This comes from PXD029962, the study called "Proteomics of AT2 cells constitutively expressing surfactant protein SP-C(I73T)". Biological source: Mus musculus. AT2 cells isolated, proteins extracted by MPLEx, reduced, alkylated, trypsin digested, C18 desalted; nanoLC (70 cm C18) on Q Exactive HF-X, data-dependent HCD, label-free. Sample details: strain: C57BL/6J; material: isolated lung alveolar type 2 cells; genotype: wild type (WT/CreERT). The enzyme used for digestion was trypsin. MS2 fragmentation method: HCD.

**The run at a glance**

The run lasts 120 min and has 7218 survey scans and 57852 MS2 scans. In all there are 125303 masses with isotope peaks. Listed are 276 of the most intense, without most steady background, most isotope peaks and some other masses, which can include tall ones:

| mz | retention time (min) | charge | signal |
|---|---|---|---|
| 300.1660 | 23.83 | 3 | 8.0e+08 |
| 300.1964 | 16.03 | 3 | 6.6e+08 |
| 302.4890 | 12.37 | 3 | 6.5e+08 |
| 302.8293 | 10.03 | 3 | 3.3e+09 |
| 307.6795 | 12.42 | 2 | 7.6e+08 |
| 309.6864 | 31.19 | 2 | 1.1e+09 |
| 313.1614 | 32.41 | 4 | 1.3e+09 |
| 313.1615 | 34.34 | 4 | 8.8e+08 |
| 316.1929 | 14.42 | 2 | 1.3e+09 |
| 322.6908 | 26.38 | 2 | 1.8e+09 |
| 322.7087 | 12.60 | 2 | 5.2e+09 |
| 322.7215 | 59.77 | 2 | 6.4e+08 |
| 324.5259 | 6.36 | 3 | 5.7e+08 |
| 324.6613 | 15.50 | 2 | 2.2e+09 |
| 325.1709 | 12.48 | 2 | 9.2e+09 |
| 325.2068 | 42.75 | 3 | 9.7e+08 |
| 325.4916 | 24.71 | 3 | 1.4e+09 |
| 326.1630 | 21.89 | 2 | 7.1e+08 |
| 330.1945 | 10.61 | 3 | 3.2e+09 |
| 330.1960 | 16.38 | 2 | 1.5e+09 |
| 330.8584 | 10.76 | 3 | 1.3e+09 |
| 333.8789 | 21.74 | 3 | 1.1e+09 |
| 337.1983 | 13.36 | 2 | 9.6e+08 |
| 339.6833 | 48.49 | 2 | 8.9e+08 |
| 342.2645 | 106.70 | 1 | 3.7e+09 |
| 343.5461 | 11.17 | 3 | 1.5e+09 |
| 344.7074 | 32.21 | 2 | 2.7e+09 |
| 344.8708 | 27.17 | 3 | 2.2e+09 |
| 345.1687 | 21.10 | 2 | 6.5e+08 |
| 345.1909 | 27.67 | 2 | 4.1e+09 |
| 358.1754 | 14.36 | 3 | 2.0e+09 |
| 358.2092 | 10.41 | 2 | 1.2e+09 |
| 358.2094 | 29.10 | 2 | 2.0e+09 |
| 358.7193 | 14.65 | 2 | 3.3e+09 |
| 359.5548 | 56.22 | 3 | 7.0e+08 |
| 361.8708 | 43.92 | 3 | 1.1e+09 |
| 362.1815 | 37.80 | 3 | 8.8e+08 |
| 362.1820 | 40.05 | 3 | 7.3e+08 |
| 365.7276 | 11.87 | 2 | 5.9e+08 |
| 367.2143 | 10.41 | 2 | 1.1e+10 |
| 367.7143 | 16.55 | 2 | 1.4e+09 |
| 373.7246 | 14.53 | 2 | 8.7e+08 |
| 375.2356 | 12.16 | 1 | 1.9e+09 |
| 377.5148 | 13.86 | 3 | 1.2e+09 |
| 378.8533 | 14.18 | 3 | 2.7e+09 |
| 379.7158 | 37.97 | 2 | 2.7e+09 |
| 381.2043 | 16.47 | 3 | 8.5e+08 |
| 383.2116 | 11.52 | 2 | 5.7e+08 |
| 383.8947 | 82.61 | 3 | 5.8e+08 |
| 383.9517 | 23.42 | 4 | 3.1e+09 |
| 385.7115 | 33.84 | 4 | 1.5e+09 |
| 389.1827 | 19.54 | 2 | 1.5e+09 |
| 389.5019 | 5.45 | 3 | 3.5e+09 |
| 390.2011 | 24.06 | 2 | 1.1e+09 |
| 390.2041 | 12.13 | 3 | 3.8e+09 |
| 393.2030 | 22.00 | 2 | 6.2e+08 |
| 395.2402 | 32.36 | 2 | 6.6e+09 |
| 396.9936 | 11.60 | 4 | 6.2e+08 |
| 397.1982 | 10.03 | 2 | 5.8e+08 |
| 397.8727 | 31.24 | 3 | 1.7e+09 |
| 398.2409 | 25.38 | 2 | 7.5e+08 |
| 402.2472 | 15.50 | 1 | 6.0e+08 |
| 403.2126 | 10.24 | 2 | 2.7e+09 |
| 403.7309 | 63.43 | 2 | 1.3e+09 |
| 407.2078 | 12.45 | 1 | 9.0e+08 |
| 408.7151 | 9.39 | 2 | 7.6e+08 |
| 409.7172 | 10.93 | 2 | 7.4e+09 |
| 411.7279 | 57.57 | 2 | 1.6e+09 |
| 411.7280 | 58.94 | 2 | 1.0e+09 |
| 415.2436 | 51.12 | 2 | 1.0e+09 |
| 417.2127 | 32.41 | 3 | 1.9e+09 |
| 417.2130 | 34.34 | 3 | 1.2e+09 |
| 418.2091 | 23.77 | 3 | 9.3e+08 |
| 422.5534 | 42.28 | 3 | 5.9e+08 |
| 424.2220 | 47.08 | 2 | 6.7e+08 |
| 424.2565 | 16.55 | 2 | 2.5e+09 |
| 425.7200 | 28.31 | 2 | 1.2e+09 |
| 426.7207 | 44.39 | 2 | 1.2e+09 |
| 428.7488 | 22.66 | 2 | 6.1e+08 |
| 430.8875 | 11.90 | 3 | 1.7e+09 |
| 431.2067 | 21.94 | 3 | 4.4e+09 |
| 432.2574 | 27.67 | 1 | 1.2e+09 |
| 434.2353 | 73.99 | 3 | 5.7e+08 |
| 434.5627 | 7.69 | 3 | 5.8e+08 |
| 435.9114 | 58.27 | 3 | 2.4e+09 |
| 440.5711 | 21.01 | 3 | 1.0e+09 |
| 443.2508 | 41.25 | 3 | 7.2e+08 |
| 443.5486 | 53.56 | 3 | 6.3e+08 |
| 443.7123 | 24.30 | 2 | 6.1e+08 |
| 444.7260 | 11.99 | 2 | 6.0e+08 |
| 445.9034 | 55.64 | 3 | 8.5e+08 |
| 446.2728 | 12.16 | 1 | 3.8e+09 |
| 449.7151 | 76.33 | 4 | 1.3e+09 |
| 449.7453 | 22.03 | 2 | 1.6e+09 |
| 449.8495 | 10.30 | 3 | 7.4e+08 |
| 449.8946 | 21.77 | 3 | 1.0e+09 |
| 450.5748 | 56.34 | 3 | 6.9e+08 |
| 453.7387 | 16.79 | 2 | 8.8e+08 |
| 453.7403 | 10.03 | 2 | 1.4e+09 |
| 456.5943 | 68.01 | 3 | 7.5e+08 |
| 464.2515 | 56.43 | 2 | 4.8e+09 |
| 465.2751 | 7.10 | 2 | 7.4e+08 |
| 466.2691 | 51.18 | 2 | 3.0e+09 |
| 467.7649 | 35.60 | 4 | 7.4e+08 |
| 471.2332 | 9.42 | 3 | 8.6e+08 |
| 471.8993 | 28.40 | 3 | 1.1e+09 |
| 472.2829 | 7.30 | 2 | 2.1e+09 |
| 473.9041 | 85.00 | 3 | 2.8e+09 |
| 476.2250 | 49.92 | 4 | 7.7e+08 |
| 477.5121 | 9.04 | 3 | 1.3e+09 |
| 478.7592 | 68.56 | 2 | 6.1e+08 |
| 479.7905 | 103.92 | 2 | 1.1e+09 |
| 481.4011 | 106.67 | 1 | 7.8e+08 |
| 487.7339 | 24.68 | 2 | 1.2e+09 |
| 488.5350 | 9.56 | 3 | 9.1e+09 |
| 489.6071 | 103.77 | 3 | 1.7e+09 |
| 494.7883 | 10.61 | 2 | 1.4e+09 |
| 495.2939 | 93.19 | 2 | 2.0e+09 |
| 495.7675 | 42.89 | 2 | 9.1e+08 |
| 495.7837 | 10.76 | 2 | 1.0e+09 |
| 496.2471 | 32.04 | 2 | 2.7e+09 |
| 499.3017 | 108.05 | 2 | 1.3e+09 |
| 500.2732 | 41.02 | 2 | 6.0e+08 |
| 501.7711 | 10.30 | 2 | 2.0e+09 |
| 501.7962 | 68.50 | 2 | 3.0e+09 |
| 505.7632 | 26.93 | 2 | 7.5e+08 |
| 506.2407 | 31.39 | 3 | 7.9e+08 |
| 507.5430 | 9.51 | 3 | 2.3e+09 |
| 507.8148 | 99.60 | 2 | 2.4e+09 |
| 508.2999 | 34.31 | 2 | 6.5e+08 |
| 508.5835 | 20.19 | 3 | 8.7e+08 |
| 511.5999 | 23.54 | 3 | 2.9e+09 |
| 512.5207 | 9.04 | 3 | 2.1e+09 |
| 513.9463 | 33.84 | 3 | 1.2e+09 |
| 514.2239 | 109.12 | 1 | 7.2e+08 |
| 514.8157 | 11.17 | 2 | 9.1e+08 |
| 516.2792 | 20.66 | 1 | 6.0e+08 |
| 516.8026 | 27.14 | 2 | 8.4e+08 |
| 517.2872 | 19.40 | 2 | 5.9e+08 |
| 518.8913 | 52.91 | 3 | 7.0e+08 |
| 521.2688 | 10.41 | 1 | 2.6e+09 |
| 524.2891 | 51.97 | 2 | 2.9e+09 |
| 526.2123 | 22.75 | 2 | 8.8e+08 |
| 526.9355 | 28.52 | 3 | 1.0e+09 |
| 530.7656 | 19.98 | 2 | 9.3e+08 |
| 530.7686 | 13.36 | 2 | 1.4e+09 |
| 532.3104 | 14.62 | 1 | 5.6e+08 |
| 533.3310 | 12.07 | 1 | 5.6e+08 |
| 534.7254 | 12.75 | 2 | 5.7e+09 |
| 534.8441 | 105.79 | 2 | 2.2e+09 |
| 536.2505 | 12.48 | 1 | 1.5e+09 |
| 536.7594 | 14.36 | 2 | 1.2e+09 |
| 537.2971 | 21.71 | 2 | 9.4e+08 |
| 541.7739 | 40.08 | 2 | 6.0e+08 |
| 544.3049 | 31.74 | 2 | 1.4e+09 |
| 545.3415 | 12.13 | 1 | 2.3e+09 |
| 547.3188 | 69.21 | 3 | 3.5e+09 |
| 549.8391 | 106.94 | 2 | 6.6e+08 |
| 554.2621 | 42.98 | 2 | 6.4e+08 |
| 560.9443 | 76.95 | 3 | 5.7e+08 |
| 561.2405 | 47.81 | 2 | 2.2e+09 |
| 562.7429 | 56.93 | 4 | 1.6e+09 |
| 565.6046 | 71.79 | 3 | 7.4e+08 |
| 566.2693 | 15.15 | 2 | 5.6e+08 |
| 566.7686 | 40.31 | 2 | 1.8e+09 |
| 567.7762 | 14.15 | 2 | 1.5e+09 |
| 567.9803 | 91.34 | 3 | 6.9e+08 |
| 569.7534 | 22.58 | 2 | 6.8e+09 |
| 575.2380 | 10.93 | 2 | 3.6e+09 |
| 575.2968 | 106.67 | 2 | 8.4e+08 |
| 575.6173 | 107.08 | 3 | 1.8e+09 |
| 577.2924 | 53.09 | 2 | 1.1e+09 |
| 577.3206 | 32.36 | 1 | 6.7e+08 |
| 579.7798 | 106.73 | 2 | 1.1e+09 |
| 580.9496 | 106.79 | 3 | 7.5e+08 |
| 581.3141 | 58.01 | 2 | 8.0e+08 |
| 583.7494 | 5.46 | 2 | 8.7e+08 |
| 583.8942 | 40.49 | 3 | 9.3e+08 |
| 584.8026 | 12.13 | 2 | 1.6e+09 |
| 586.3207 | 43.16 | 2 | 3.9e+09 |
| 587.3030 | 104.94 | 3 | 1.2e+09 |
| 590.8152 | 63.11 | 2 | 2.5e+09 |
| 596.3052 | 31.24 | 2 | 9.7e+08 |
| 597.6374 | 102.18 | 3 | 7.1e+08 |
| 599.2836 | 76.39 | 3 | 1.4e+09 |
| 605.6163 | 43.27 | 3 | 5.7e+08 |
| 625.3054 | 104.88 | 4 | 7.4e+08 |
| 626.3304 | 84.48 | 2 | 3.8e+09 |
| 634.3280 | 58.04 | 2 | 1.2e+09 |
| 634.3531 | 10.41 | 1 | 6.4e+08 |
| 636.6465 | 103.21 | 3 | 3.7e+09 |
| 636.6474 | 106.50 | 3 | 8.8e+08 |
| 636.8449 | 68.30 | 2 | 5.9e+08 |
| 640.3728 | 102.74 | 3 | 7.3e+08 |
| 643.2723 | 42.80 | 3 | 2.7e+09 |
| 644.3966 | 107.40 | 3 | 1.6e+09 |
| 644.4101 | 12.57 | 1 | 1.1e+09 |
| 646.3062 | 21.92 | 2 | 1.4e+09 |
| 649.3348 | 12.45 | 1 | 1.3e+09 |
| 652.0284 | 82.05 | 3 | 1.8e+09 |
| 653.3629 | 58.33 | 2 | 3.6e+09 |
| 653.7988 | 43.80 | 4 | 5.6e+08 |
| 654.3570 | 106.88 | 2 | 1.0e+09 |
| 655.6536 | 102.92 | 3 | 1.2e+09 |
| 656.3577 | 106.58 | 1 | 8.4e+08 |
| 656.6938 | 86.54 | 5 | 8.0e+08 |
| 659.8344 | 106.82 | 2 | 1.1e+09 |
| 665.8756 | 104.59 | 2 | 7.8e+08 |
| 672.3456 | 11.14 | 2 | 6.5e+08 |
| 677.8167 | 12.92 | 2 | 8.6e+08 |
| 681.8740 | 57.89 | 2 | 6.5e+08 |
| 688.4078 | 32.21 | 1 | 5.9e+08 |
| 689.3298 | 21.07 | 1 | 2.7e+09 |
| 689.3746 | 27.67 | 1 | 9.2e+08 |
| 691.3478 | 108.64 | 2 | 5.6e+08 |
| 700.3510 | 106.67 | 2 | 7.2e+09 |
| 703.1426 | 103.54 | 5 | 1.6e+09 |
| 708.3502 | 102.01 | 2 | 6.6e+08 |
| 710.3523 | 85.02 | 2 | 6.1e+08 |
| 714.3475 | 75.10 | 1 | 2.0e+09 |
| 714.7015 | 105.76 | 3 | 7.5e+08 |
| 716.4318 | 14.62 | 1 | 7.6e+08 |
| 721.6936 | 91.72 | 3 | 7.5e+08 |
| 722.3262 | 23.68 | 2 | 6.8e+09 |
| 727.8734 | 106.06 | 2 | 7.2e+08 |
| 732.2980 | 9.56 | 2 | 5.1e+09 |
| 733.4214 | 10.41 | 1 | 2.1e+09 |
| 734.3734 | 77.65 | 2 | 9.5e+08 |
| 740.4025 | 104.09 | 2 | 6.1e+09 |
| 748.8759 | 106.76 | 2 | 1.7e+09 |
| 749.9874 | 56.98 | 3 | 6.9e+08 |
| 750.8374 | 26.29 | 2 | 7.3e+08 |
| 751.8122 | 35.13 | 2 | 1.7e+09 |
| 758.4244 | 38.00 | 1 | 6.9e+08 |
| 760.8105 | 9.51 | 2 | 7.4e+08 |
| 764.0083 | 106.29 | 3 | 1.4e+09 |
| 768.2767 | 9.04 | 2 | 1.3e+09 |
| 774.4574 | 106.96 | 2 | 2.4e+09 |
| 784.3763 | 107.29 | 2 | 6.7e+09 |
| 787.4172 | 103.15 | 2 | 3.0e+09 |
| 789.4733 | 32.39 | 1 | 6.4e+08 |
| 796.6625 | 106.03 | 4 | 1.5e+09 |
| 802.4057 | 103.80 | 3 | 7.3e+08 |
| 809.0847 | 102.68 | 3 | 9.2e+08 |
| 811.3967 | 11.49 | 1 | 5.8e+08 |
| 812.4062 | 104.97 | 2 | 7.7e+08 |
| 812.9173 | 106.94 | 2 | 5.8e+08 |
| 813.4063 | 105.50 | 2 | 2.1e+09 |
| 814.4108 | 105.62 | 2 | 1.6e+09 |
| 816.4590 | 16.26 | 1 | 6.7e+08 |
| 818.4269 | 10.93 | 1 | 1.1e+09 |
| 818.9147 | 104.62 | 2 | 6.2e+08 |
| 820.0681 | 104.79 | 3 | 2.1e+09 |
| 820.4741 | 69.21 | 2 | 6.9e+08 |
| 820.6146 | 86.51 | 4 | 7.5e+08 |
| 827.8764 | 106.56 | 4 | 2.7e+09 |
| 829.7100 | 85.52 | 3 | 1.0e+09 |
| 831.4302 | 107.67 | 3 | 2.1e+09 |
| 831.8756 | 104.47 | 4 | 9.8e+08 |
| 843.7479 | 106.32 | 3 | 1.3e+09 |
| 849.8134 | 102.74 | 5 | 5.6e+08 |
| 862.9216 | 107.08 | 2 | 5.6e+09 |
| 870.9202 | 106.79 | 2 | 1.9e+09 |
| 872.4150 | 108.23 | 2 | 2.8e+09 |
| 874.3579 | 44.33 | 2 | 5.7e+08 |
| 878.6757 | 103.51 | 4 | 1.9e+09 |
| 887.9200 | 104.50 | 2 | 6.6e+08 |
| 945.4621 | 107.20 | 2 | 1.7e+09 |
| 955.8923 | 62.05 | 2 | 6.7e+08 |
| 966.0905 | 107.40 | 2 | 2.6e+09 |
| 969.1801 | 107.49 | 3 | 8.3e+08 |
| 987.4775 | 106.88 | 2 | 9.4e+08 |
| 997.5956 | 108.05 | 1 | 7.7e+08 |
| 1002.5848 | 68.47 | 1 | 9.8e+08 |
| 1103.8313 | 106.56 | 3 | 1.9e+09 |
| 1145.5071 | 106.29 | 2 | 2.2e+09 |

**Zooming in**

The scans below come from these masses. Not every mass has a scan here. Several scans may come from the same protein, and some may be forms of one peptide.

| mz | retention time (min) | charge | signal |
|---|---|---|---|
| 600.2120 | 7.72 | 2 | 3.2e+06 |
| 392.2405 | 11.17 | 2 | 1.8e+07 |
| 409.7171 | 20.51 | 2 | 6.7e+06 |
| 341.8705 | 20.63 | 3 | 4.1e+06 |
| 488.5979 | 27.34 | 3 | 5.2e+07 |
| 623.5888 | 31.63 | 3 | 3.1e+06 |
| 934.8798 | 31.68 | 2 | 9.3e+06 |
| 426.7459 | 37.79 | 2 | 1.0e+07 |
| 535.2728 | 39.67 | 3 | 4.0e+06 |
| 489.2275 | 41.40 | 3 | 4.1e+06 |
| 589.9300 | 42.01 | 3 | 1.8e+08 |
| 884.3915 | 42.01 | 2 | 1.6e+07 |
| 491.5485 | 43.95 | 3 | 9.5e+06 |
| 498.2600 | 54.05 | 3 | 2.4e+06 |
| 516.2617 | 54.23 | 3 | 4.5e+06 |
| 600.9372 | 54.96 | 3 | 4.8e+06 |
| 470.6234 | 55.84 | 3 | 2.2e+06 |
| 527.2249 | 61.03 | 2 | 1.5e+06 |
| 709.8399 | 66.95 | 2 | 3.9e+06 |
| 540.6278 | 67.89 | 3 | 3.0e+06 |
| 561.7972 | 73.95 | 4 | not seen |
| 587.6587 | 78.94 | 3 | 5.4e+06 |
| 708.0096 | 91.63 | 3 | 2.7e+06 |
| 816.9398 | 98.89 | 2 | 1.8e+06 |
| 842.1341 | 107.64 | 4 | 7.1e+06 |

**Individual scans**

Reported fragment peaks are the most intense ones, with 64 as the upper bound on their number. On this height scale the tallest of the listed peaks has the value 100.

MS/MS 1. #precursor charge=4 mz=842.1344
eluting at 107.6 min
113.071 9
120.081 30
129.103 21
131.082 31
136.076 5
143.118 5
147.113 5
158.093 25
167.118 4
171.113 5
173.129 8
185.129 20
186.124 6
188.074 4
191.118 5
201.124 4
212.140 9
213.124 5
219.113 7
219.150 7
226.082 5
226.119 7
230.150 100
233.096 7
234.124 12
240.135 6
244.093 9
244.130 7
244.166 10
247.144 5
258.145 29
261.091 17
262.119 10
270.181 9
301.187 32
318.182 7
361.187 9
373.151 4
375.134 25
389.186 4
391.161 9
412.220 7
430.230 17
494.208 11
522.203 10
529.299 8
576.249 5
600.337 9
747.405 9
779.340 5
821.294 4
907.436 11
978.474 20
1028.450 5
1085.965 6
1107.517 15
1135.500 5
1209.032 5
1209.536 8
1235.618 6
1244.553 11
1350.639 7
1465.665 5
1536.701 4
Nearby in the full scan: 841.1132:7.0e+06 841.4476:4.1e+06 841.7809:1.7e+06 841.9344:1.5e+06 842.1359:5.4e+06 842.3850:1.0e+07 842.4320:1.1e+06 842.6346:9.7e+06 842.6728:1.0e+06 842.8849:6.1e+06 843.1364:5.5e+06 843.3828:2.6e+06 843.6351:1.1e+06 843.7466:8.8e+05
Assignments: 230.150: a2; 301.187: y3; 131.082: a1; 120.081: imm. F; 258.145: b2; 375.134: int(MEN); 129.103: y1-H2O; 978.474: y9; 430.230: y4; 261.091: int(ME); 1107.517: y10; 234.124: int(NF-CO); 907.436: y8; 1244.553: y22(2+); 522.203: int(MENF); 244.166: y2; 262.119: int(NF); 391.161: int(ENF); 747.405: y7; 244.093: int(EN); 361.187: a3; 600.337: y6; 1209.536: y21(2+) 13C; 529.299: y5; 219.113: int(AF); 233.096: int(ME-CO); 318.182: int(FVA); 1350.639: y12; 244.130: int(DK); 412.220: y4-H2O; 219.150: int(FV-CO); 1235.618: y11; 240.135: b2-H2O; 1085.965: y19(2+); 1028.450: y18(2+); 1465.665: y13; 191.118: int(AF-CO); 1135.500: y20(2+); 247.144: int(FV); 779.340: b6; 143.118: int(VA-CO); 226.082: int(EN-H2O); 1209.032: y21(2+); 147.113: y1; 171.113: int(VA); 373.151: int(ENF-H2O); 389.186: b3; 1536.701: y14
Peptide call: (cam)-TVMENFVAFVDKC(cam)C(cam)AADDKEAC(cam)FAVEGPK (70%)
Source protein: Albumin (ALB, P02769, Bos taurus), a common contaminant, if the peptide is right

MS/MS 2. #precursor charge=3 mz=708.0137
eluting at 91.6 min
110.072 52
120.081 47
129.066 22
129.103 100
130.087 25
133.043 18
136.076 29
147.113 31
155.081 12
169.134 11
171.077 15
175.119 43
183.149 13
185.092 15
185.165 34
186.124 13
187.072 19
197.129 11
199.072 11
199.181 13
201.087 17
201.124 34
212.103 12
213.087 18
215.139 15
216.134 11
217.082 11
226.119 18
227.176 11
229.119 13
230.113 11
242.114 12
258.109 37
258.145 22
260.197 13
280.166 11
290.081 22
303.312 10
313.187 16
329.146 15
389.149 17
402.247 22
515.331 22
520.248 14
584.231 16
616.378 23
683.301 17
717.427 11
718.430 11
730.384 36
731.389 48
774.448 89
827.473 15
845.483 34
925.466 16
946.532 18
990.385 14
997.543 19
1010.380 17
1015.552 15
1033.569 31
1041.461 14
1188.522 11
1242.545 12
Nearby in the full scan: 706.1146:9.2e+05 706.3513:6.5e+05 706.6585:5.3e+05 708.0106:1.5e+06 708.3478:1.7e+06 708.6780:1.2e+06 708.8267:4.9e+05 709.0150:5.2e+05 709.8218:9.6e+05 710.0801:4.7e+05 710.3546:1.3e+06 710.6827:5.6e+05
Assignments: 774.448: y7; 175.119: y1; 258.109: b3; 845.483: y8; 1033.569: y10; 616.378: y5; 129.066: b2; 515.331: y4; 258.145: int(GTV); 402.247: y3; 133.043: imm. C(cam); 946.532: y9; 389.149: int(VC(cam)E); 683.301: b8-H2O; 584.231: b7-H2O; 1015.552: y10-H2O; 329.146: b4; 827.473: y8-H2O; 990.385: b10; 230.113: a3; 717.427: y6
Peptide call: AGEADGTVC(cam)EVSTAGTTLLNR (90%)
Source protein: Golgb1 protein (Golgb1, B2RWW2)

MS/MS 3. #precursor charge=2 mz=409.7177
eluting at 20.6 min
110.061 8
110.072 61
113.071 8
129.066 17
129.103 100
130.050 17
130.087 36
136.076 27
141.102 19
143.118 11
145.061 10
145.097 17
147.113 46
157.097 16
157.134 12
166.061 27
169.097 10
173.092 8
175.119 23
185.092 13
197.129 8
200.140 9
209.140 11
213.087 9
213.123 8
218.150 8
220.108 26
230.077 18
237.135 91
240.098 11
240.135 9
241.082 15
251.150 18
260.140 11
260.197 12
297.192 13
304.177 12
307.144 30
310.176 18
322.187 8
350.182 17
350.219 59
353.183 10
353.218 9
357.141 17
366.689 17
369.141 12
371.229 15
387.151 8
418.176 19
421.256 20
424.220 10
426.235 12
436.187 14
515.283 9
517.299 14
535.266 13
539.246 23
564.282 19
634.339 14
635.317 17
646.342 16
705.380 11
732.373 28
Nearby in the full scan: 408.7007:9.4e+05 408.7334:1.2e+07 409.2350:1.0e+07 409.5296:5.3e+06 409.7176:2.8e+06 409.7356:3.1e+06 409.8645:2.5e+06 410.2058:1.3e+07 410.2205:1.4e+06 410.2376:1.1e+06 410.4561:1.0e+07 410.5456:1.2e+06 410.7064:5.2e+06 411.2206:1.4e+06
Assignments: 129.103: y1-H2O; 147.113: y1; 130.087: y1-NH3; 145.097: a2; 646.342: y5; 371.229: y3-NH3; 517.299: y4; 260.197: y2; 173.092: b2
Peptide call: ATEEQLK (90%)
Source protein: Albumin (ALB, P02769, Bos taurus) (or a close relative), a common contaminant

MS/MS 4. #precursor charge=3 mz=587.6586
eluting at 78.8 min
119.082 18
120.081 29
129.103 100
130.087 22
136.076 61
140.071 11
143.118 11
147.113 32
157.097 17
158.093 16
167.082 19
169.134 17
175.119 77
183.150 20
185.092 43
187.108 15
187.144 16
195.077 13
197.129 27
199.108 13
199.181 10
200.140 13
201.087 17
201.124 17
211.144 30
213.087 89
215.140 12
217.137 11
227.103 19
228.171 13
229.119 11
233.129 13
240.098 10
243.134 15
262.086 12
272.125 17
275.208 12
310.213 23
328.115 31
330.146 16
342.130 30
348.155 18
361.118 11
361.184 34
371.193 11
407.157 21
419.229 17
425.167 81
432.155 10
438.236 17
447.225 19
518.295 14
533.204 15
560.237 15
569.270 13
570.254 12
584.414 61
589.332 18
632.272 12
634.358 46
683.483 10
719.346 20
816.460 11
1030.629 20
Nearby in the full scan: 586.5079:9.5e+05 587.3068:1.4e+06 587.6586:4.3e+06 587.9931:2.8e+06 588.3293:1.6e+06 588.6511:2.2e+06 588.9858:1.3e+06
Assignments: 129.103: y1-H2O; 584.414: y5; 136.076: imm. Y; 147.113: y1; 130.087: y1-NH3; 1030.629: y9; 533.204: b5; 275.208: y2; 262.086: b2; 632.272: b6; 683.483: y6
Peptide call: TC(cam)AEAVVPSYVPIVKK (99%)
Source protein: Oxygen-dependent coproporphyrinogen-III oxidase, mitochondrial (Cpox, P36552)

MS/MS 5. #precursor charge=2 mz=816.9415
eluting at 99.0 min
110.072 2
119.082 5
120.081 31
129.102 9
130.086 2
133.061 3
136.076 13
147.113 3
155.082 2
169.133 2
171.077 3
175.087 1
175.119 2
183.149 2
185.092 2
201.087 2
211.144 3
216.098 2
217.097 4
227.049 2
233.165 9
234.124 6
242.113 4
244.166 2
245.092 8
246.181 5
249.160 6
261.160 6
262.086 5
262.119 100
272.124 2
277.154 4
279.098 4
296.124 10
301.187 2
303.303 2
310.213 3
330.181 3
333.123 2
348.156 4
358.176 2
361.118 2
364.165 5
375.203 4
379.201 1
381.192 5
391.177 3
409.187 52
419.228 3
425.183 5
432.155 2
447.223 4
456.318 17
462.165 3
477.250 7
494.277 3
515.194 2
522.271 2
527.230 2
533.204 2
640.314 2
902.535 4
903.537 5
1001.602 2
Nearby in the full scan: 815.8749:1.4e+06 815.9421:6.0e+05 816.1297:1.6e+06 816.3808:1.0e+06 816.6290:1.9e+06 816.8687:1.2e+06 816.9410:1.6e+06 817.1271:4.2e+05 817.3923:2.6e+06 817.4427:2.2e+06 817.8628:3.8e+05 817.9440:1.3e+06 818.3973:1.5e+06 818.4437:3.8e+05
Against scan 4, this peptide measures about 128.09 Da lighter. Shared peaks include that scan's b2, b5 and y1. Moved by the same mass: scan 4's y5 to 456.318 (y4 here), y9 to 902.535 (y8 here).
Assignments: 456.318: y4; 136.076: imm. Y; 129.102: y1-H2O; 262.086: b2; 246.181: y2; 902.535: y8; 147.113: y1; 462.165: b4; 533.204: b5; 1001.602: y9; 515.194: b5-H2O; 333.123: b3; 130.086: y1-NH3
Peptide call: TC(cam)AEAVVPSYVPIVK (90%)
Source protein: Oxygen-dependent coproporphyrinogen-III oxidase, mitochondrial (Cpox, P36552)

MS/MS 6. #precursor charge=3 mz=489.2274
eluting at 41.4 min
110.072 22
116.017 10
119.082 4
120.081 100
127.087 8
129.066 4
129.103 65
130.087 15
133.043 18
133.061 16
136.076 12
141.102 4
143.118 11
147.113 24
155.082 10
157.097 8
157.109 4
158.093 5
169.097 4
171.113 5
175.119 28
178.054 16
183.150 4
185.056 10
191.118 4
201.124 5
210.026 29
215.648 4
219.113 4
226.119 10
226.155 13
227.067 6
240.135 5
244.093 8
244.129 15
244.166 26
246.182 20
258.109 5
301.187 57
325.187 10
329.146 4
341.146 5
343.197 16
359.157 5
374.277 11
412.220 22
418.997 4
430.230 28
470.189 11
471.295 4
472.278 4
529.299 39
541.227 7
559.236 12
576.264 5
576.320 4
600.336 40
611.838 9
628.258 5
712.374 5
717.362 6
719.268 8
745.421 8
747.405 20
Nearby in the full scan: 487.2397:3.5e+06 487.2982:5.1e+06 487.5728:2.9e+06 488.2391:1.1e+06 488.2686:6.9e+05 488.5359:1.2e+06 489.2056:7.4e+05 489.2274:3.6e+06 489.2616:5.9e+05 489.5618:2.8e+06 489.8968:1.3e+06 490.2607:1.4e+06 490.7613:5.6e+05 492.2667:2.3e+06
Assignments: 120.081: imm. F; 129.103: y1-H2O; 301.187: y3; 600.336: y6; 529.299: y5; 430.230: y4; 244.166: y2; 147.113: y1; 412.220: y4-H2O; 747.405: y7; 133.043: imm. C(cam); 130.087: y1-NH3; 244.129: int(DK); 226.155: y2-H2O; 559.236: b5; 143.118: int(AV-CO); 470.189: b4-H2O; 155.082: int(GP); 127.087: int(GP-CO); 719.268: b6; 541.227: b5-H2O; 171.113: int(AV); 359.157: b3; 341.146: b3-H2O; 191.118: int(FA-CO); 219.113: int(FA)
Peptide call: DDKEAC(cam)FAVEGPK (98%)
Source protein: Albumin (ALB, P02769, Bos taurus), a common contaminant

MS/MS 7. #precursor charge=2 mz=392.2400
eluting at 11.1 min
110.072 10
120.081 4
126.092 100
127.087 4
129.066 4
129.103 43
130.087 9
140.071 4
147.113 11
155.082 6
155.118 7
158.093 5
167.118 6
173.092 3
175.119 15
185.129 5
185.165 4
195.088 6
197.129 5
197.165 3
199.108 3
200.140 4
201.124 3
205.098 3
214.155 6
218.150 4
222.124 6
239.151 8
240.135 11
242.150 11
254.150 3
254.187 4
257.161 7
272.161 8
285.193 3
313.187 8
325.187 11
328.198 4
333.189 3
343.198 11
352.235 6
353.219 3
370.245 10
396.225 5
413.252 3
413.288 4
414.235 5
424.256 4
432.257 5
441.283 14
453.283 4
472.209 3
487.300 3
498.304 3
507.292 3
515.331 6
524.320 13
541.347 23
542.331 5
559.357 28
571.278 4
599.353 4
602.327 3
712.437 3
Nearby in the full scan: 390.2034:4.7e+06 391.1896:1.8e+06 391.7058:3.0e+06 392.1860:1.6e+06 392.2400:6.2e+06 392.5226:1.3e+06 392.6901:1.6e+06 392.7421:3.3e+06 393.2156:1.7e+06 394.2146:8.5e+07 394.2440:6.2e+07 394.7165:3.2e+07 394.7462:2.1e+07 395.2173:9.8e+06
Assignments: 242.150: b3; 370.245: b4; 214.155: a3; 167.118: b2-H2O; 352.235: b4-H2O; 185.129: b2; 396.225: y4-H2O; 414.235: y4; 542.331: y5; 599.353: y6; 353.219: b4-NH3; 712.437: y7
Peptide call: AIGKNPLA (90%)
Source protein: Olfactory receptor family 10 subfamily J member 2 (Or10j2, A0A140T8J6)

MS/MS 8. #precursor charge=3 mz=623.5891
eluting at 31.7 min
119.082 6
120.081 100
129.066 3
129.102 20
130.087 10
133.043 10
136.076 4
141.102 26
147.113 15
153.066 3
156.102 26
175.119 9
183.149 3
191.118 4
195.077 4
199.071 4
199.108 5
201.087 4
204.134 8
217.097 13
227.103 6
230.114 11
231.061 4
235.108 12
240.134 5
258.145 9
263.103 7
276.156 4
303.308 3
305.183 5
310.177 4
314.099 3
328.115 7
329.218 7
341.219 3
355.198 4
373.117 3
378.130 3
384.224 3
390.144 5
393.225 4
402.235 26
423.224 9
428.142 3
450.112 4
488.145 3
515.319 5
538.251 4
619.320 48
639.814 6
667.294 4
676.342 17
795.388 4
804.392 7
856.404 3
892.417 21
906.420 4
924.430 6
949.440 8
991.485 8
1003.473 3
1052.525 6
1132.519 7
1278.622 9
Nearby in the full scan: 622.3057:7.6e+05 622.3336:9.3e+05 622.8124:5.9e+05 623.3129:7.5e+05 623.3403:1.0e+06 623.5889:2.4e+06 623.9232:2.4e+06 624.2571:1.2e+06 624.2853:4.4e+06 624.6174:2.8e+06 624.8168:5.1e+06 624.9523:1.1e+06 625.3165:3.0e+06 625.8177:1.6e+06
Assignments: 402.235: y4; 129.102: y1-H2O; 147.113: y1; 230.114: b2; 130.087: y1-NH3; 133.043: imm. C(cam); 204.134: y2; 804.392: y7; 305.183: y3; 390.144: b3; 515.319: y5; 373.117: b3-NH3; 384.224: y4-H2O
Peptide call: TQC(cam)PDDSTC(cam)C(cam)ELPTGK (99%)
Source protein: Progranulin (Grn, P28798)
Likely co-fragmented peptide: FDDTNPEKEKEDFEK (3+, m/z 624.28): 263.103: b2; 276.156: y2; 378.130: b3; 423.224: y3; 538.251: y4; 667.294: y5; 795.388: y6; 924.430: y7; 1052.525: y8; 1278.622: y10

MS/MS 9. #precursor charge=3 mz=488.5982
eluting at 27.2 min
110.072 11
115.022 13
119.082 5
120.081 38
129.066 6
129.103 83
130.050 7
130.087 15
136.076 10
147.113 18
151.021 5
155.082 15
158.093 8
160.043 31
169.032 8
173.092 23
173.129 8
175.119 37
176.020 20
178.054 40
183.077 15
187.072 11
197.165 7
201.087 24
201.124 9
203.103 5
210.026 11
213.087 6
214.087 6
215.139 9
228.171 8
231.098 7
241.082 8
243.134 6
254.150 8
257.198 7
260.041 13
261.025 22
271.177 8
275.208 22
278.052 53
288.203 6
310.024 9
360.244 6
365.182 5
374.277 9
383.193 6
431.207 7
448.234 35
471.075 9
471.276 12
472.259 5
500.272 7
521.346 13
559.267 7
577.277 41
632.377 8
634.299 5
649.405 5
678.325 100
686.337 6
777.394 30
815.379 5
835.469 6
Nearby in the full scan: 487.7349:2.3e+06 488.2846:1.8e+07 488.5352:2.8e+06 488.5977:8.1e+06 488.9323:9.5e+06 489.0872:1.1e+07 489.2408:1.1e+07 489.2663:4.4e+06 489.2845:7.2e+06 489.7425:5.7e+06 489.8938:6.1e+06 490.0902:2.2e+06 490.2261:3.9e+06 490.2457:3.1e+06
Assignments: 129.103: y1-H2O; 120.081: imm. F; 275.208: y2; 147.113: y1; 130.087: y1-NH3; 521.346: y4; 374.277: y3; 632.377: y5-NH3; 500.272: b4; 257.198: y2-H2O; 686.337: b6; 835.469: y7; 649.405: y5; 815.379: b7
Peptide call: KLEEEGEQFVKK (99%)
Source protein: Sterol carrier protein 2 (Scp2, P32020)
Likely co-fragmented peptide: EAVTEC(cam)LR (2+, m/z 489.24): 175.119: y1; 201.087: b2; 288.203: y2; 448.234: y3; 577.277: y4; 678.325: y5; 777.394: y6

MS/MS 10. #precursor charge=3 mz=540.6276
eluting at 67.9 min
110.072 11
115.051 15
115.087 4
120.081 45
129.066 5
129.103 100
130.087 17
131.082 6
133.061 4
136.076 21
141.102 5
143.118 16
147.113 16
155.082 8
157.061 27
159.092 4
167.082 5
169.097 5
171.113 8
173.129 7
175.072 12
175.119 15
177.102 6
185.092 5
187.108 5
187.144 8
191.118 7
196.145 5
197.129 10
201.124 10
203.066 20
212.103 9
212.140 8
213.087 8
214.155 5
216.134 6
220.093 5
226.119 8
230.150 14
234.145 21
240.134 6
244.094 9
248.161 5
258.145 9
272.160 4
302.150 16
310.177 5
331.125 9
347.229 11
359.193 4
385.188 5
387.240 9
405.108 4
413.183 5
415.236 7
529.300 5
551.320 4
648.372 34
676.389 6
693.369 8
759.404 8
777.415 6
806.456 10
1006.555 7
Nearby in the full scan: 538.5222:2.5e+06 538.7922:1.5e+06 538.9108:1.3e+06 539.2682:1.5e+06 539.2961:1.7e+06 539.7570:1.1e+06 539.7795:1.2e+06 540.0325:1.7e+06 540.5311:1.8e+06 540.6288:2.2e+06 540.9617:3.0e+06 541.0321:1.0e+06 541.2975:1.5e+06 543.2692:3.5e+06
Assignments: 129.103: y1-H2O; 120.081: imm. F; 648.372: y6; 234.145: y2; 203.066: b2; 130.087: y1-NH3; 302.150: int(PGF); 147.113: y1; 175.072: a2; 347.229: y3; 331.125: b3; 759.404: y7-H2O; 415.236: int(PGFI); 1006.555: y9; 777.415: y7; 216.134: y2-H2O; 551.320: y5; 359.193: int(TKE); 272.160: int(GIT)
Peptide call: SDQLGITKEPGFISK (99%)
Source protein: Nuclear protein MDM1 (Mdm1, Q9D067)

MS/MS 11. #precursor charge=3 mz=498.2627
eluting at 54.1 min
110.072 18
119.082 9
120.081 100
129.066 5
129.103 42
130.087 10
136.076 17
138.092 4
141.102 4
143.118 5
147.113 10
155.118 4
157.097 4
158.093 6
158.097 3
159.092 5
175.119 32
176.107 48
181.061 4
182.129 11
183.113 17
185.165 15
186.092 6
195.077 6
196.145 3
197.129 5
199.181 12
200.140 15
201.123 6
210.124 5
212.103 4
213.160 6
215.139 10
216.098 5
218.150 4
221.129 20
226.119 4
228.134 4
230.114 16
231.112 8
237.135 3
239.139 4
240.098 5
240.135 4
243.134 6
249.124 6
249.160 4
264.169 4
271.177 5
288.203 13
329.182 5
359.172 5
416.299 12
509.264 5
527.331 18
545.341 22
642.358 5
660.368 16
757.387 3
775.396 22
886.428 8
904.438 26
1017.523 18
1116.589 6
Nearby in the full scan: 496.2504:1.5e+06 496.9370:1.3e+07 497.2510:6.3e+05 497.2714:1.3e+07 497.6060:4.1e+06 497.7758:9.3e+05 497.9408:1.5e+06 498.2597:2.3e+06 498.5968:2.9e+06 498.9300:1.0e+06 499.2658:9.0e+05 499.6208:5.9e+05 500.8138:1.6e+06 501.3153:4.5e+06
Assignments: 120.081: imm. F; 175.119: y1; 904.438: y7; 775.396: y6; 545.341: y4; 221.129: a2; 527.331: y4-H2O; 1017.523: y8; 230.114: int(TQ); 660.368: y5; 185.165: int(VL-CO); 200.140: y3-NH3(2+); 288.203: y2; 416.299: y3; 215.139: int(LE-CO); 886.428: y7-H2O; 231.112: b2-H2O; 249.124: b2; 158.093: y1-NH3; 1116.589: y9; 243.134: int(LE); 213.160: int(VL); 509.264: y8(2+); 271.177: y2-NH3; 359.172: b3-H2O; 329.182: int(TQV); 642.358: y5-H2O; 228.134: int(QV); 212.103: int(TQ-H2O); 264.169: y4-H2O(2+); 757.387: y6-H2O
Peptide call: FTQVLEDDEKIR (99%)
Source protein: Sister chromatid cohesion protein PDS5 homolog B (Pds5b, Q4VA53)

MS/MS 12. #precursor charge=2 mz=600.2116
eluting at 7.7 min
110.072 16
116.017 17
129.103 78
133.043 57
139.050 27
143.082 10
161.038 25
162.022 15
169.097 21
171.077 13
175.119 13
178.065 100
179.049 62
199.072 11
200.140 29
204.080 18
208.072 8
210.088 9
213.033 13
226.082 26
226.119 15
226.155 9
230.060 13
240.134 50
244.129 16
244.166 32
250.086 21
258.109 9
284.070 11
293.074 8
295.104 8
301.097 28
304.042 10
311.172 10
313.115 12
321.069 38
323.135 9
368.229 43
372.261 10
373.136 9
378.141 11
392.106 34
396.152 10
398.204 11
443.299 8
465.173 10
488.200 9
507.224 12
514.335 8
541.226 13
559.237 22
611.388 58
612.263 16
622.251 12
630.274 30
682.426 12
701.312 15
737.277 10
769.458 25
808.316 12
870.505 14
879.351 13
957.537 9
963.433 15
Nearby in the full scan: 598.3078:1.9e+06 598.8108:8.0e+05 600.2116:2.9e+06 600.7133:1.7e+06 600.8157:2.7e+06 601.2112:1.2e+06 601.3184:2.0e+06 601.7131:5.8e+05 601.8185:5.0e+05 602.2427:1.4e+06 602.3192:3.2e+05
Assignments: 179.049: y1; 133.043: a1; 321.069: b2; 392.106: b3; 161.038: y1-H2O; 250.086: y2; 879.351: y8; 622.251: y5; 507.224: y4; 808.316: y7; 737.277: y6; 396.152: y7-NH3(2+); 488.200: int(DDKE); 373.136: int(AADD); 258.109: int(AAD); 293.074: a2
Peptide call: C(cam)C(cam)AADDKEAC(cam) (99%)
Source protein: Albumin (ALB, P02769, Bos taurus), a common contaminant

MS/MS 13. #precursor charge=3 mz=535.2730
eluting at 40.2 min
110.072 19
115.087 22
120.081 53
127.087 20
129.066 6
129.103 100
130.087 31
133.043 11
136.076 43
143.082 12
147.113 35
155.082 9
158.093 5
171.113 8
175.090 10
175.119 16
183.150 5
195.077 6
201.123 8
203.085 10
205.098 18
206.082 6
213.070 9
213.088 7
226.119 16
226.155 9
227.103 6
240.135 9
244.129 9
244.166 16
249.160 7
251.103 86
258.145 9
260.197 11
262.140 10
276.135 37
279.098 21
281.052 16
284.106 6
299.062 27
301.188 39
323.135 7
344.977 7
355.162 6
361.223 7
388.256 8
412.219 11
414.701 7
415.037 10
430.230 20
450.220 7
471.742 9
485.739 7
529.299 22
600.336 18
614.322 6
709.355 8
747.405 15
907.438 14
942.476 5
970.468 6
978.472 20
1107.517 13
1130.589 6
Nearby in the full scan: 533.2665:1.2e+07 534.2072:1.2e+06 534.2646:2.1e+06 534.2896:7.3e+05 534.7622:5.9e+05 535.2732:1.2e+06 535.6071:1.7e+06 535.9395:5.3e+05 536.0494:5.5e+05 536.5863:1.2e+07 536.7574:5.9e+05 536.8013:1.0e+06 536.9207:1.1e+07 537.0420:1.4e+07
Assignments: 129.103: y1-H2O; 251.103: a2; 136.076: imm. Y; 147.113: y1; 130.087: y1-NH3; 279.098: b2; 262.140: y2; 244.129: y2-H2O
Peptide call: DYVPPTANLDQKDK (60%)
Source protein: Staphylococcal nuclease domain-containing protein 1 (Snd1, Q78PY7), if the peptide is right

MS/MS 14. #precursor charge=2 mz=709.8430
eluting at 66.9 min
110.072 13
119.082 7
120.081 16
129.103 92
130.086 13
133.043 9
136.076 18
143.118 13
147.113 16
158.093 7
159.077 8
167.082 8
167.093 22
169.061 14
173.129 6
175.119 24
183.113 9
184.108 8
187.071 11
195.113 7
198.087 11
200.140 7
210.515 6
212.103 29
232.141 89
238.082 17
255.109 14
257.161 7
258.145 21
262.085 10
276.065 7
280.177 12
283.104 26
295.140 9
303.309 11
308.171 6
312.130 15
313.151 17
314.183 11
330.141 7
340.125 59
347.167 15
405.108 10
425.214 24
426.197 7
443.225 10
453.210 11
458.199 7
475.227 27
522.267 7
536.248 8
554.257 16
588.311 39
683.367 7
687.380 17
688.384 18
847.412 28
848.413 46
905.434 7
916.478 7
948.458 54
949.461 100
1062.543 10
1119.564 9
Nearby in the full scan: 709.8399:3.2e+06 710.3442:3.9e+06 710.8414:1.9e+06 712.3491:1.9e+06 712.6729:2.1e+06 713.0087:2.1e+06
Assignments: 232.141: y2; 340.125: b5-H2O; 948.458: y8; 588.311: y5; 847.412: y7; 475.227: y4; 283.104: b4-H2O; 175.119: y1; 687.380: y6; 554.257: b7-H2O; 347.167: y3; 169.061: b2-H2O; 187.071: b2; 453.210: b6-H2O; 133.043: imm. C(cam); 159.077: a2; 458.199: y4-NH3; 330.141: y3-NH3; 158.093: y1-NH3; 522.267: y9-H2O(2+)
Peptide call: EGGGGITC(cam)VLQDGR (99%)
Source protein: Oxygen-dependent coproporphyrinogen-III oxidase, mitochondrial (Cpox, P36552)

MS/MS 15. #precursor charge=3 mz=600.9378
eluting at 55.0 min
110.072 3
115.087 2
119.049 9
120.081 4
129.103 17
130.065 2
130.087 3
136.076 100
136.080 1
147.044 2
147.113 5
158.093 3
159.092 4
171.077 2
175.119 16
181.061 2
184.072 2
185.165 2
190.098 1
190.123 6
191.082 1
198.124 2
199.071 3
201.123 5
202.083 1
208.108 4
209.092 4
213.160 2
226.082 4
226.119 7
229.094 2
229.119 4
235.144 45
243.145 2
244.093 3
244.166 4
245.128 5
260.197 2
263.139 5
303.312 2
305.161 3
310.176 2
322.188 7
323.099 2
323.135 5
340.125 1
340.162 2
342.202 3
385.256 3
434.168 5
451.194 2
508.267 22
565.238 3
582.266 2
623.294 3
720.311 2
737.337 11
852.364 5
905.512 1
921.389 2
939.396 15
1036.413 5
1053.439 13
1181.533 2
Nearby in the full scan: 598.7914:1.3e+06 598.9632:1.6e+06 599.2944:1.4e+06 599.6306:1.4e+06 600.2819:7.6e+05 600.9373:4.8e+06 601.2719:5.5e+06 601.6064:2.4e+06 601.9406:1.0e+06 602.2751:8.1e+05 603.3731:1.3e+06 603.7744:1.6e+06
Assignments: 136.076: imm. Y; 235.144: a2; 508.267: y3; 175.119: y1; 939.396: y7; 1053.439: y8; 737.337: y5; 322.188: y2; 263.139: b2; 1036.413: y8-NH3; 245.128: b2-H2O; 852.364: y6; 201.123: int(VE-CO); 229.119: int(VE); 226.082: int(EN-H2O); 159.092: imm. W; 120.081: imm. F; 623.294: y4; 158.093: y1-NH3; 244.093: int(EN); 305.161: y2-NH3; 1181.533: y9; 243.145: int(NK); 582.266: y9-H2O(2+); 921.389: y7-H2O; 720.311: y5-NH3; 229.094: int(NN); 184.072: int(NS-H2O); 202.083: int(NS)
Peptide call: YVENNKNSDNDWFR (99%)
Source protein: Ubiquitin-fold modifier-conjugating enzyme 1 (Ufc1, Q9CR09)

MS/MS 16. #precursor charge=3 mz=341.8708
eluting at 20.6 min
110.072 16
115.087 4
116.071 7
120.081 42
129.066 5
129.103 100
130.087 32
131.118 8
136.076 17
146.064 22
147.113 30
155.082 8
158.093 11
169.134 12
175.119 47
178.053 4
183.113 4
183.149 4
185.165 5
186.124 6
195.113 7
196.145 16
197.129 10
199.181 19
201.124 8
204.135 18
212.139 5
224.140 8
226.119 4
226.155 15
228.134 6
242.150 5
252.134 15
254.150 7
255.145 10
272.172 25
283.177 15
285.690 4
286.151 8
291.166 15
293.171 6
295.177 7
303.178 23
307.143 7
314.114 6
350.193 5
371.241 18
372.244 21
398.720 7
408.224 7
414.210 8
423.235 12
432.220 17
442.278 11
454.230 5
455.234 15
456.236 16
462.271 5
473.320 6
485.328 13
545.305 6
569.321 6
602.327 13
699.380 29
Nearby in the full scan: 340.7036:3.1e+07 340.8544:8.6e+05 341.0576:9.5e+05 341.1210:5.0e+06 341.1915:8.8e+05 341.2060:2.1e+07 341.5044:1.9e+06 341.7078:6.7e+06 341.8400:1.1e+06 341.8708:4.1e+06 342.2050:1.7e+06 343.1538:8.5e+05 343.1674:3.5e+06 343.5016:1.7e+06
Assignments: 175.119: y1; 699.380: y6; 303.178: y2; 432.220: y3; 252.134: int(PPG); 602.327: y5; 158.093: y1-NH3; 286.151: y2-NH3; 414.210: y3-H2O; 398.720: y7(2+); 545.305: y4; 350.193: y6(2+); 462.271: b5-NH3
Peptide call: VKPPGLEQR (99%)
Source protein: Nuclear protein MDM1 (Mdm1, Q9D067)

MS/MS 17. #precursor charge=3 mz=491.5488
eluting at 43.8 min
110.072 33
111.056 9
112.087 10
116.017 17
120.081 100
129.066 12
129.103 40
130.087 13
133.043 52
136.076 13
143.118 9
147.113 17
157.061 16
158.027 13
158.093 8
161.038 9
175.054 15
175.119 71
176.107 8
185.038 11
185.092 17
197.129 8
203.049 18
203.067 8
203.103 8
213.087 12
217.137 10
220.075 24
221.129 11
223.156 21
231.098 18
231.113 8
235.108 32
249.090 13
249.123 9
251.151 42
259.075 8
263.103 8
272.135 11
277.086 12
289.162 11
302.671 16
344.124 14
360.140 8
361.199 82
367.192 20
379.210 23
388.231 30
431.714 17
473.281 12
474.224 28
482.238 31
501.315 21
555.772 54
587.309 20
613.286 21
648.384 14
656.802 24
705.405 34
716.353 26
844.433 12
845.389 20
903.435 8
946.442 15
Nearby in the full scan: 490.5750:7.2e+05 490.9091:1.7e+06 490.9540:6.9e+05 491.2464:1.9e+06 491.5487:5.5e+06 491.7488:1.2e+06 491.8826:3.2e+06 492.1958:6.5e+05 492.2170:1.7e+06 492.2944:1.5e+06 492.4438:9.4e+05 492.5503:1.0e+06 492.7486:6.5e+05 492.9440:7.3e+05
Assignments: 120.081: imm. F; 175.119: y1; 555.772: y8(2+); 133.043: a1; 235.108: int(DF-CO); 482.238: y7(2+); 474.224: y3-NH3; 716.353: y5-NH3; 220.075: a2; 656.802: y10(2+); 613.286: y9(2+); 367.192: y5(2+); 845.389: y6-NH3; 587.309: y4-NH3; 231.098: int(TE); 431.714: y6(2+); 302.671: y4(2+); 946.442: y7-NH3; 213.087: int(TE-H2O); 221.129: int(FT-CO); 112.087: imm. R-NH3; 249.123: int(FT); 158.093: y1-NH3; 203.103: int(TE-CO); 263.103: int(DF); 203.067: int(SD); 360.140: int(TEE); 231.113: int(FT-H2O)
Peptide call: C(cam)SDFTEEIC(cam)RR (99%)
Source protein: Isocitrate dehydrogenase [NAD] subunit alpha, mitochondrial (Idh3a, Q9D6R2)

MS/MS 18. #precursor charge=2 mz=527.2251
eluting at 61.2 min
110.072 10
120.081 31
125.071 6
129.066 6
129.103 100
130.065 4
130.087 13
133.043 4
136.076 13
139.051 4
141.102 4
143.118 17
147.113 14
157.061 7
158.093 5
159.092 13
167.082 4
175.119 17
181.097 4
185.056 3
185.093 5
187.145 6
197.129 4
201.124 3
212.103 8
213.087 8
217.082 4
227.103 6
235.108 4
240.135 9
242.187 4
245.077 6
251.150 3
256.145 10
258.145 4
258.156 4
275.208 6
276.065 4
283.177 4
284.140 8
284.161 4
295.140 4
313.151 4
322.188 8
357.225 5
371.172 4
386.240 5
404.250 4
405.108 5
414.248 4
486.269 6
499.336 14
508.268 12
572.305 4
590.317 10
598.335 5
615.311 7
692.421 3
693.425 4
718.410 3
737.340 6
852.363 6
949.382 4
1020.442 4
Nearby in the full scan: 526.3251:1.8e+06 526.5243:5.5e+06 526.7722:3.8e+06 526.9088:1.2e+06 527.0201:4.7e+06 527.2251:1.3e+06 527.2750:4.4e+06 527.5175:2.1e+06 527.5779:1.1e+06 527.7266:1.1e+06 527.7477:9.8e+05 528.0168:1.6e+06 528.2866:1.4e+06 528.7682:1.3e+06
Against scan 15, this peptide measures about 747.36 Da lighter. The peaks in common include scan 15's y1, y2, y3, y5 and y6.
Assignments: 120.081: imm. F; 175.119: y1; 159.092: imm. W; 508.268: y3; 322.188: y2; 737.340: y5; 852.363: y6; 158.093: y1-NH3; 185.056: b2-NH3
Peptide call: NSDNDWFR (99%)
Source protein: Ubiquitin-fold modifier-conjugating enzyme 1 (Ufc1, Q9CR09)

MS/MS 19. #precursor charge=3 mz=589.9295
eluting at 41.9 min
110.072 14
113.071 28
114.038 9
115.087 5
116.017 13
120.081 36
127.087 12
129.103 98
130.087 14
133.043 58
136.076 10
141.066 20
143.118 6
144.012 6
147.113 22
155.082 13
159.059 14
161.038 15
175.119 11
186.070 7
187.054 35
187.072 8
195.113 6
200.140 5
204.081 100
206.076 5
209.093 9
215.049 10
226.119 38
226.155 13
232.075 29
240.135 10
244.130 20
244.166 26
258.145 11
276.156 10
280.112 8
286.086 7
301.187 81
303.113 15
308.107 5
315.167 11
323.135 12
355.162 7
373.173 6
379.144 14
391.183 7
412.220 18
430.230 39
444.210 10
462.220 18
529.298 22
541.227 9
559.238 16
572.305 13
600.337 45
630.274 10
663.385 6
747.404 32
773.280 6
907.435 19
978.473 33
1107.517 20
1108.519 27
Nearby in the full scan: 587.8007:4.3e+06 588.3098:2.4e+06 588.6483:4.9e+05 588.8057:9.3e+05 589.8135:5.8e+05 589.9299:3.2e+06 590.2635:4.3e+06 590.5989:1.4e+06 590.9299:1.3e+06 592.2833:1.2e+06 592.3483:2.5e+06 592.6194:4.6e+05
Against scan 6, the neutral mass is about 302.11 Da heavier. The peaks in common include scan 6's y1, y2, y3, y4, y5, y6 and y7.
Assignments: 204.081: a2; 129.103: y1-H2O; 301.187: y3; 133.043: a1; 600.337: y6; 430.230: y4; 120.081: imm. F; 978.473: y9; 747.404: y7; 232.075: b2; 1108.519: y10 13C; 244.166: y2; 147.113: y1; 529.298: y5; 1107.517: y10; 244.130: int(DK); 907.435: y8; 412.220: y4-H2O; 303.113: b3; 379.144: int(AC(cam)F); 130.087: y1-NH3; 155.082: int(GP); 226.155: y2-H2O; 127.087: int(GP-CO); 258.145: int(KE); 444.210: int(DKEA); 240.135: int(KE-H2O); 187.072: int(AD); 280.112: int(C(cam)F-CO); 355.162: int(DKE-H2O); 773.280: b7-NH3; 373.173: int(DKE); 308.107: int(C(cam)F)
Peptide call: C(cam)AADDKEAC(cam)FAVEGPK (99%)
Source protein: Albumin (ALB, P02769, Bos taurus), a common contaminant

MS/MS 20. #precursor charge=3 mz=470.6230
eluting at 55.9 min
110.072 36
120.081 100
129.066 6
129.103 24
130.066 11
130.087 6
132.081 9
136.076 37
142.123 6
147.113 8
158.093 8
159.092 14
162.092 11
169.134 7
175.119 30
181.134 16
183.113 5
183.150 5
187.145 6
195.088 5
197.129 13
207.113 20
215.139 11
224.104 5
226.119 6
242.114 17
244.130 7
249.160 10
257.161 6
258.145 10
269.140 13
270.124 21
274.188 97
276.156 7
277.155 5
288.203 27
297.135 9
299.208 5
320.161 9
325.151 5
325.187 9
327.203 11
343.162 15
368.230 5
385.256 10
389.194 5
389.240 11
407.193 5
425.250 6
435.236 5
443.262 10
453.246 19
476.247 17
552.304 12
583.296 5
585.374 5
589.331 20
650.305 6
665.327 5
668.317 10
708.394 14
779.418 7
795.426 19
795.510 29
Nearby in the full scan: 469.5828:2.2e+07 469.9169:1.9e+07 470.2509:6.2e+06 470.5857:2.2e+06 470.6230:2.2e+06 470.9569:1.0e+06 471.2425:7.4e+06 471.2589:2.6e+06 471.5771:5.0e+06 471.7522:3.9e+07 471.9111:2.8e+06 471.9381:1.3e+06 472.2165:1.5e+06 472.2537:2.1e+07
Assignments: 175.119: y1; 795.510: y7; 288.203: y2; 197.129: b2-H2O; 215.139: b2; 385.256: y3; 158.093: y1-NH3; 187.145: a2; 585.374: y5; 368.230: y3-NH3
Peptide call: LTTGNKPITVPLR (99%)
Source protein: Protein-glucosylgalactosylhydroxylysine glucosidase (Pgghg, Q8BP56)

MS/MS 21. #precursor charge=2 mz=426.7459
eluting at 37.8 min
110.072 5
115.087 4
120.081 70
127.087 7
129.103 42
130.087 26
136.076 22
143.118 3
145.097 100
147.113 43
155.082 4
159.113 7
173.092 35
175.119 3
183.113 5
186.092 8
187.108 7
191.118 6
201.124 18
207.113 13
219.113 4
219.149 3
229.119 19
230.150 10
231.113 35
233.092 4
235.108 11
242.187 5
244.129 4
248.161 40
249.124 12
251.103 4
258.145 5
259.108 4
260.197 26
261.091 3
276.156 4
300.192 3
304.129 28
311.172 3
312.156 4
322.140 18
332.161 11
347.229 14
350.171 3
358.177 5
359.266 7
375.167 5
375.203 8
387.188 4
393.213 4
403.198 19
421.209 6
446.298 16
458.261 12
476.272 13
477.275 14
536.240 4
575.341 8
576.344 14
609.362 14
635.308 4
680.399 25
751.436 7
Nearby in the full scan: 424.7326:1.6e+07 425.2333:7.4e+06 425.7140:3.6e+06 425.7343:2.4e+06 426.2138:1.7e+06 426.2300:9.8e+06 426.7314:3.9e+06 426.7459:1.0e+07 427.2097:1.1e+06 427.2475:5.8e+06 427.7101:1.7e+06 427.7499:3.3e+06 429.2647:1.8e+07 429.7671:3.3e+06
Assignments: 145.097: a2; 147.113: y1; 129.103: y1-H2O; 173.092: b2; 304.129: int(AYS-H2O); 130.087: y1-NH3; 260.197: y2; 680.399: y6; 136.076: imm. Y; 322.140: int(AYS); 446.298: y4; 609.362: y5; 332.161: int(YSV-H2O); 359.266: y3; 751.436: y7; 421.209: int(AYSV); 242.187: y2-H2O; 155.082: b2-H2O; 244.129: b3; 350.171: int(YSV); 300.192: int(SVL)
Peptide call: TAAYSVLK (99%)
Source protein: V-type proton ATPase subunit C 2 (Atp6v1c2, Q99L60)

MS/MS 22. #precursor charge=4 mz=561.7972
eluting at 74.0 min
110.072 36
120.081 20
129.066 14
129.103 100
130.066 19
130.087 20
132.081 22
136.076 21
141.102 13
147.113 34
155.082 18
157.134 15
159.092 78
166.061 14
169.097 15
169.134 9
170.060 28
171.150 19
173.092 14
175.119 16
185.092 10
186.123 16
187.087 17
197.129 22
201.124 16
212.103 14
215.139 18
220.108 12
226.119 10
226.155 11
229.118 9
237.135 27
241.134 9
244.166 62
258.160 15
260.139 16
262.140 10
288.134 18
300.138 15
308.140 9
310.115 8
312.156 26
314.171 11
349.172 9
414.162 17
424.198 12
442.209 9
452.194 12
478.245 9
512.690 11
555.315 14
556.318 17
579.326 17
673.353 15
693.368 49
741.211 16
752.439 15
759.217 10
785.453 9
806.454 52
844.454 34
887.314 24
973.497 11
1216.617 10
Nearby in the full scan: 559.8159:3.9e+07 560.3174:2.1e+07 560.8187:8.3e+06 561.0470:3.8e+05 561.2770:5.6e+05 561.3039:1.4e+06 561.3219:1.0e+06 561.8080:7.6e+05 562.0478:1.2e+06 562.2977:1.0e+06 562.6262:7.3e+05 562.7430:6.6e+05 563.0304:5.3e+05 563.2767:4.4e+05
Assignments: 129.103: y1-H2O; 159.092: imm. W; 147.113: y1; 130.087: y1-NH3; 673.353: y6; 173.092: a2; 262.140: y2; 1216.617: y12; 349.172: y3
Peptide call: EATWVVDVKN(deam)GKGSVLPNSDK (60%)
Source protein: Sterol carrier protein 2 (Scp2, P32020), if the peptide is right

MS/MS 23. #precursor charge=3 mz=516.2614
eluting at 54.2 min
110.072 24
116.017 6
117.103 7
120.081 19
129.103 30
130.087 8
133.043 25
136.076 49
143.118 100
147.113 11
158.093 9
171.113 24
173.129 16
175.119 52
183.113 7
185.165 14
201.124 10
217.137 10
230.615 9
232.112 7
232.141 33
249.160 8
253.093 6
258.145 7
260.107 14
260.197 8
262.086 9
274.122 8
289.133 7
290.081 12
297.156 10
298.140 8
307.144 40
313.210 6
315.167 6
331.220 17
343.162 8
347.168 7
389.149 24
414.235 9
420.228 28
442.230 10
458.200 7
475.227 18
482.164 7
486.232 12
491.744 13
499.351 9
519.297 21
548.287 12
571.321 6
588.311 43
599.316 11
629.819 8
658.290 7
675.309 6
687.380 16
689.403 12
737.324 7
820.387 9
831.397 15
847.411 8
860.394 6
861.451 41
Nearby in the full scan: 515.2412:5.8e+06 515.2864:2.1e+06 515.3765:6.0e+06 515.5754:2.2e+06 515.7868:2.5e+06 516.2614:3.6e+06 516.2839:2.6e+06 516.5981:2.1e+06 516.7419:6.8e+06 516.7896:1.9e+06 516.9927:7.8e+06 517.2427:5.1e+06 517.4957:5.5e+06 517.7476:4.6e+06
Compared with scan 14, this peptide measures about 128.09 Da heavier. Recurring here: that scan's y1, y2, y3, y4, y5, y6 and y7. Moved by the same mass: scan 14's b2 to 315.167 (b3 here).
Assignments: 175.119: y1; 588.311: y5; 232.141: y2; 133.043: imm. C(cam); 475.227: y4; 687.380: y6; 486.232: b6; 599.316: b7; 297.156: b3-H2O; 158.093: y1-NH3; 847.411: y7; 298.140: b3-NH3; 458.200: y4-NH3; 347.168: y3; 258.145: b2; 315.167: b3; 860.394: b9; 571.321: a7
Peptide call: KEGGGGITC(cam)VLQDGR (99%)
Source protein: Oxygen-dependent coproporphyrinogen-III oxidase, mitochondrial (Cpox, P36552)
Likely co-fragmented peptide: AVGDGIVLC(cam)K (2+, m/z 516.28): 147.113: y1; 171.113: b2; 307.144: y2; 343.162: b4; 420.228: y3; 519.297: y4; 689.403: y6; 861.451: y8

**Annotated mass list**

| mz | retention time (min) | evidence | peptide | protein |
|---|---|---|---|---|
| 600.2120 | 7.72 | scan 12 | C(cam)C(cam)AADDKEAC(cam) | ALB of Bos taurus, a contaminant |
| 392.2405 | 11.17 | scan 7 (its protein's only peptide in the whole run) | AIGKNPLA | Or10j2 (rests on one peptide) |
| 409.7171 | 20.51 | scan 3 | ATEEQLK | ALB of Bos taurus (or a close relative), a contaminant |
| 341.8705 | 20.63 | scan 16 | VKPPGLEQR | Mdm1 |
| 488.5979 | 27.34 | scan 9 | KLEEEGEQFVKK | Scp2 |
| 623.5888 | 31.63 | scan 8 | TQC(cam)PDDSTC(cam)C(cam)ELPTGK | Grn |
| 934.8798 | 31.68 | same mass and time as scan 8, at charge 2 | TQC(cam)PDDSTC(cam)C(cam)ELPTGK | Grn |
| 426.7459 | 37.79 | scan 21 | TAAYSVLK | Atp6v1c2 |
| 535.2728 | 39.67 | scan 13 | DYVPPTANLDQKDK (uncertain) | Snd1, if the peptide is right |
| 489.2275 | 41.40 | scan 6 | DDKEAC(cam)FAVEGPK | ALB of Bos taurus, a contaminant |
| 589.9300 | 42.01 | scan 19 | C(cam)AADDKEAC(cam)FAVEGPK | ALB of Bos taurus, a contaminant |
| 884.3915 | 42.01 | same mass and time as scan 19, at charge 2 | C(cam)AADDKEAC(cam)FAVEGPK | ALB of Bos taurus, a contaminant |
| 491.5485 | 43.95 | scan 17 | C(cam)SDFTEEIC(cam)RR | Idh3a |
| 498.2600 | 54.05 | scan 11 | FTQVLEDDEKIR | Pds5b |
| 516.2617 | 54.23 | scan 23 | KEGGGGITC(cam)VLQDGR | Cpox |
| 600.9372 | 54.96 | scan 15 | YVENNKNSDNDWFR | Ufc1 |
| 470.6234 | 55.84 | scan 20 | LTTGNKPITVPLR | Pgghg |
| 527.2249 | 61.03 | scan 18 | NSDNDWFR | Ufc1 |
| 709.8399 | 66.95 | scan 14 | EGGGGITC(cam)VLQDGR | Cpox |
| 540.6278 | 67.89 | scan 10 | SDQLGITKEPGFISK | Mdm1 |
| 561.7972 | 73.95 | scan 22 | EATWVVDVKN(deam)GKGSVLPNSDK (uncertain) | Scp2, if the peptide is right |
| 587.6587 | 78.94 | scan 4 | TC(cam)AEAVVPSYVPIVKK | Cpox |
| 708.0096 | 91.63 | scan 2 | AGEADGTVC(cam)EVSTAGTTLLNR | Golgb1 |
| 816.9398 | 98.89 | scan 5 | TC(cam)AEAVVPSYVPIVK | Cpox |
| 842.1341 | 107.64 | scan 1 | (cam)-TVMENFVAFVDKC(cam)C(cam)AADDKEAC(cam)FAVEGPK (uncertain) | ALB of Bos taurus, a contaminant, if the peptide is right |

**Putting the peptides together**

- Scans 3, 6, 12 and 19: 4 peptides of Albumin (ALB, P02769, Bos taurus), a common contaminant. These scans cover residues 562-568 and 581-597 of its 607 residues. 1 of the peptides could also come from a close relative. Scan 1 may belong here too.
- Scans 4, 5, 14 and 23: 4 peptides of Oxygen-dependent coproporphyrinogen-III oxidase, mitochondrial (Cpox, P36552). These scans cover residues 173-187 and 345-360 of its 443 residues.
- Scans 10 and 16: 2 peptides of Nuclear protein MDM1 (Mdm1, Q9D067). These scans cover residues 41-55 and 543-551 of its 708 residues.
- Scans 15 and 18: 2 peptides of Ubiquitin-fold modifier-conjugating enzyme 1 (Ufc1, Q9CR09). These scans cover residues 42-55 of its 167 residues.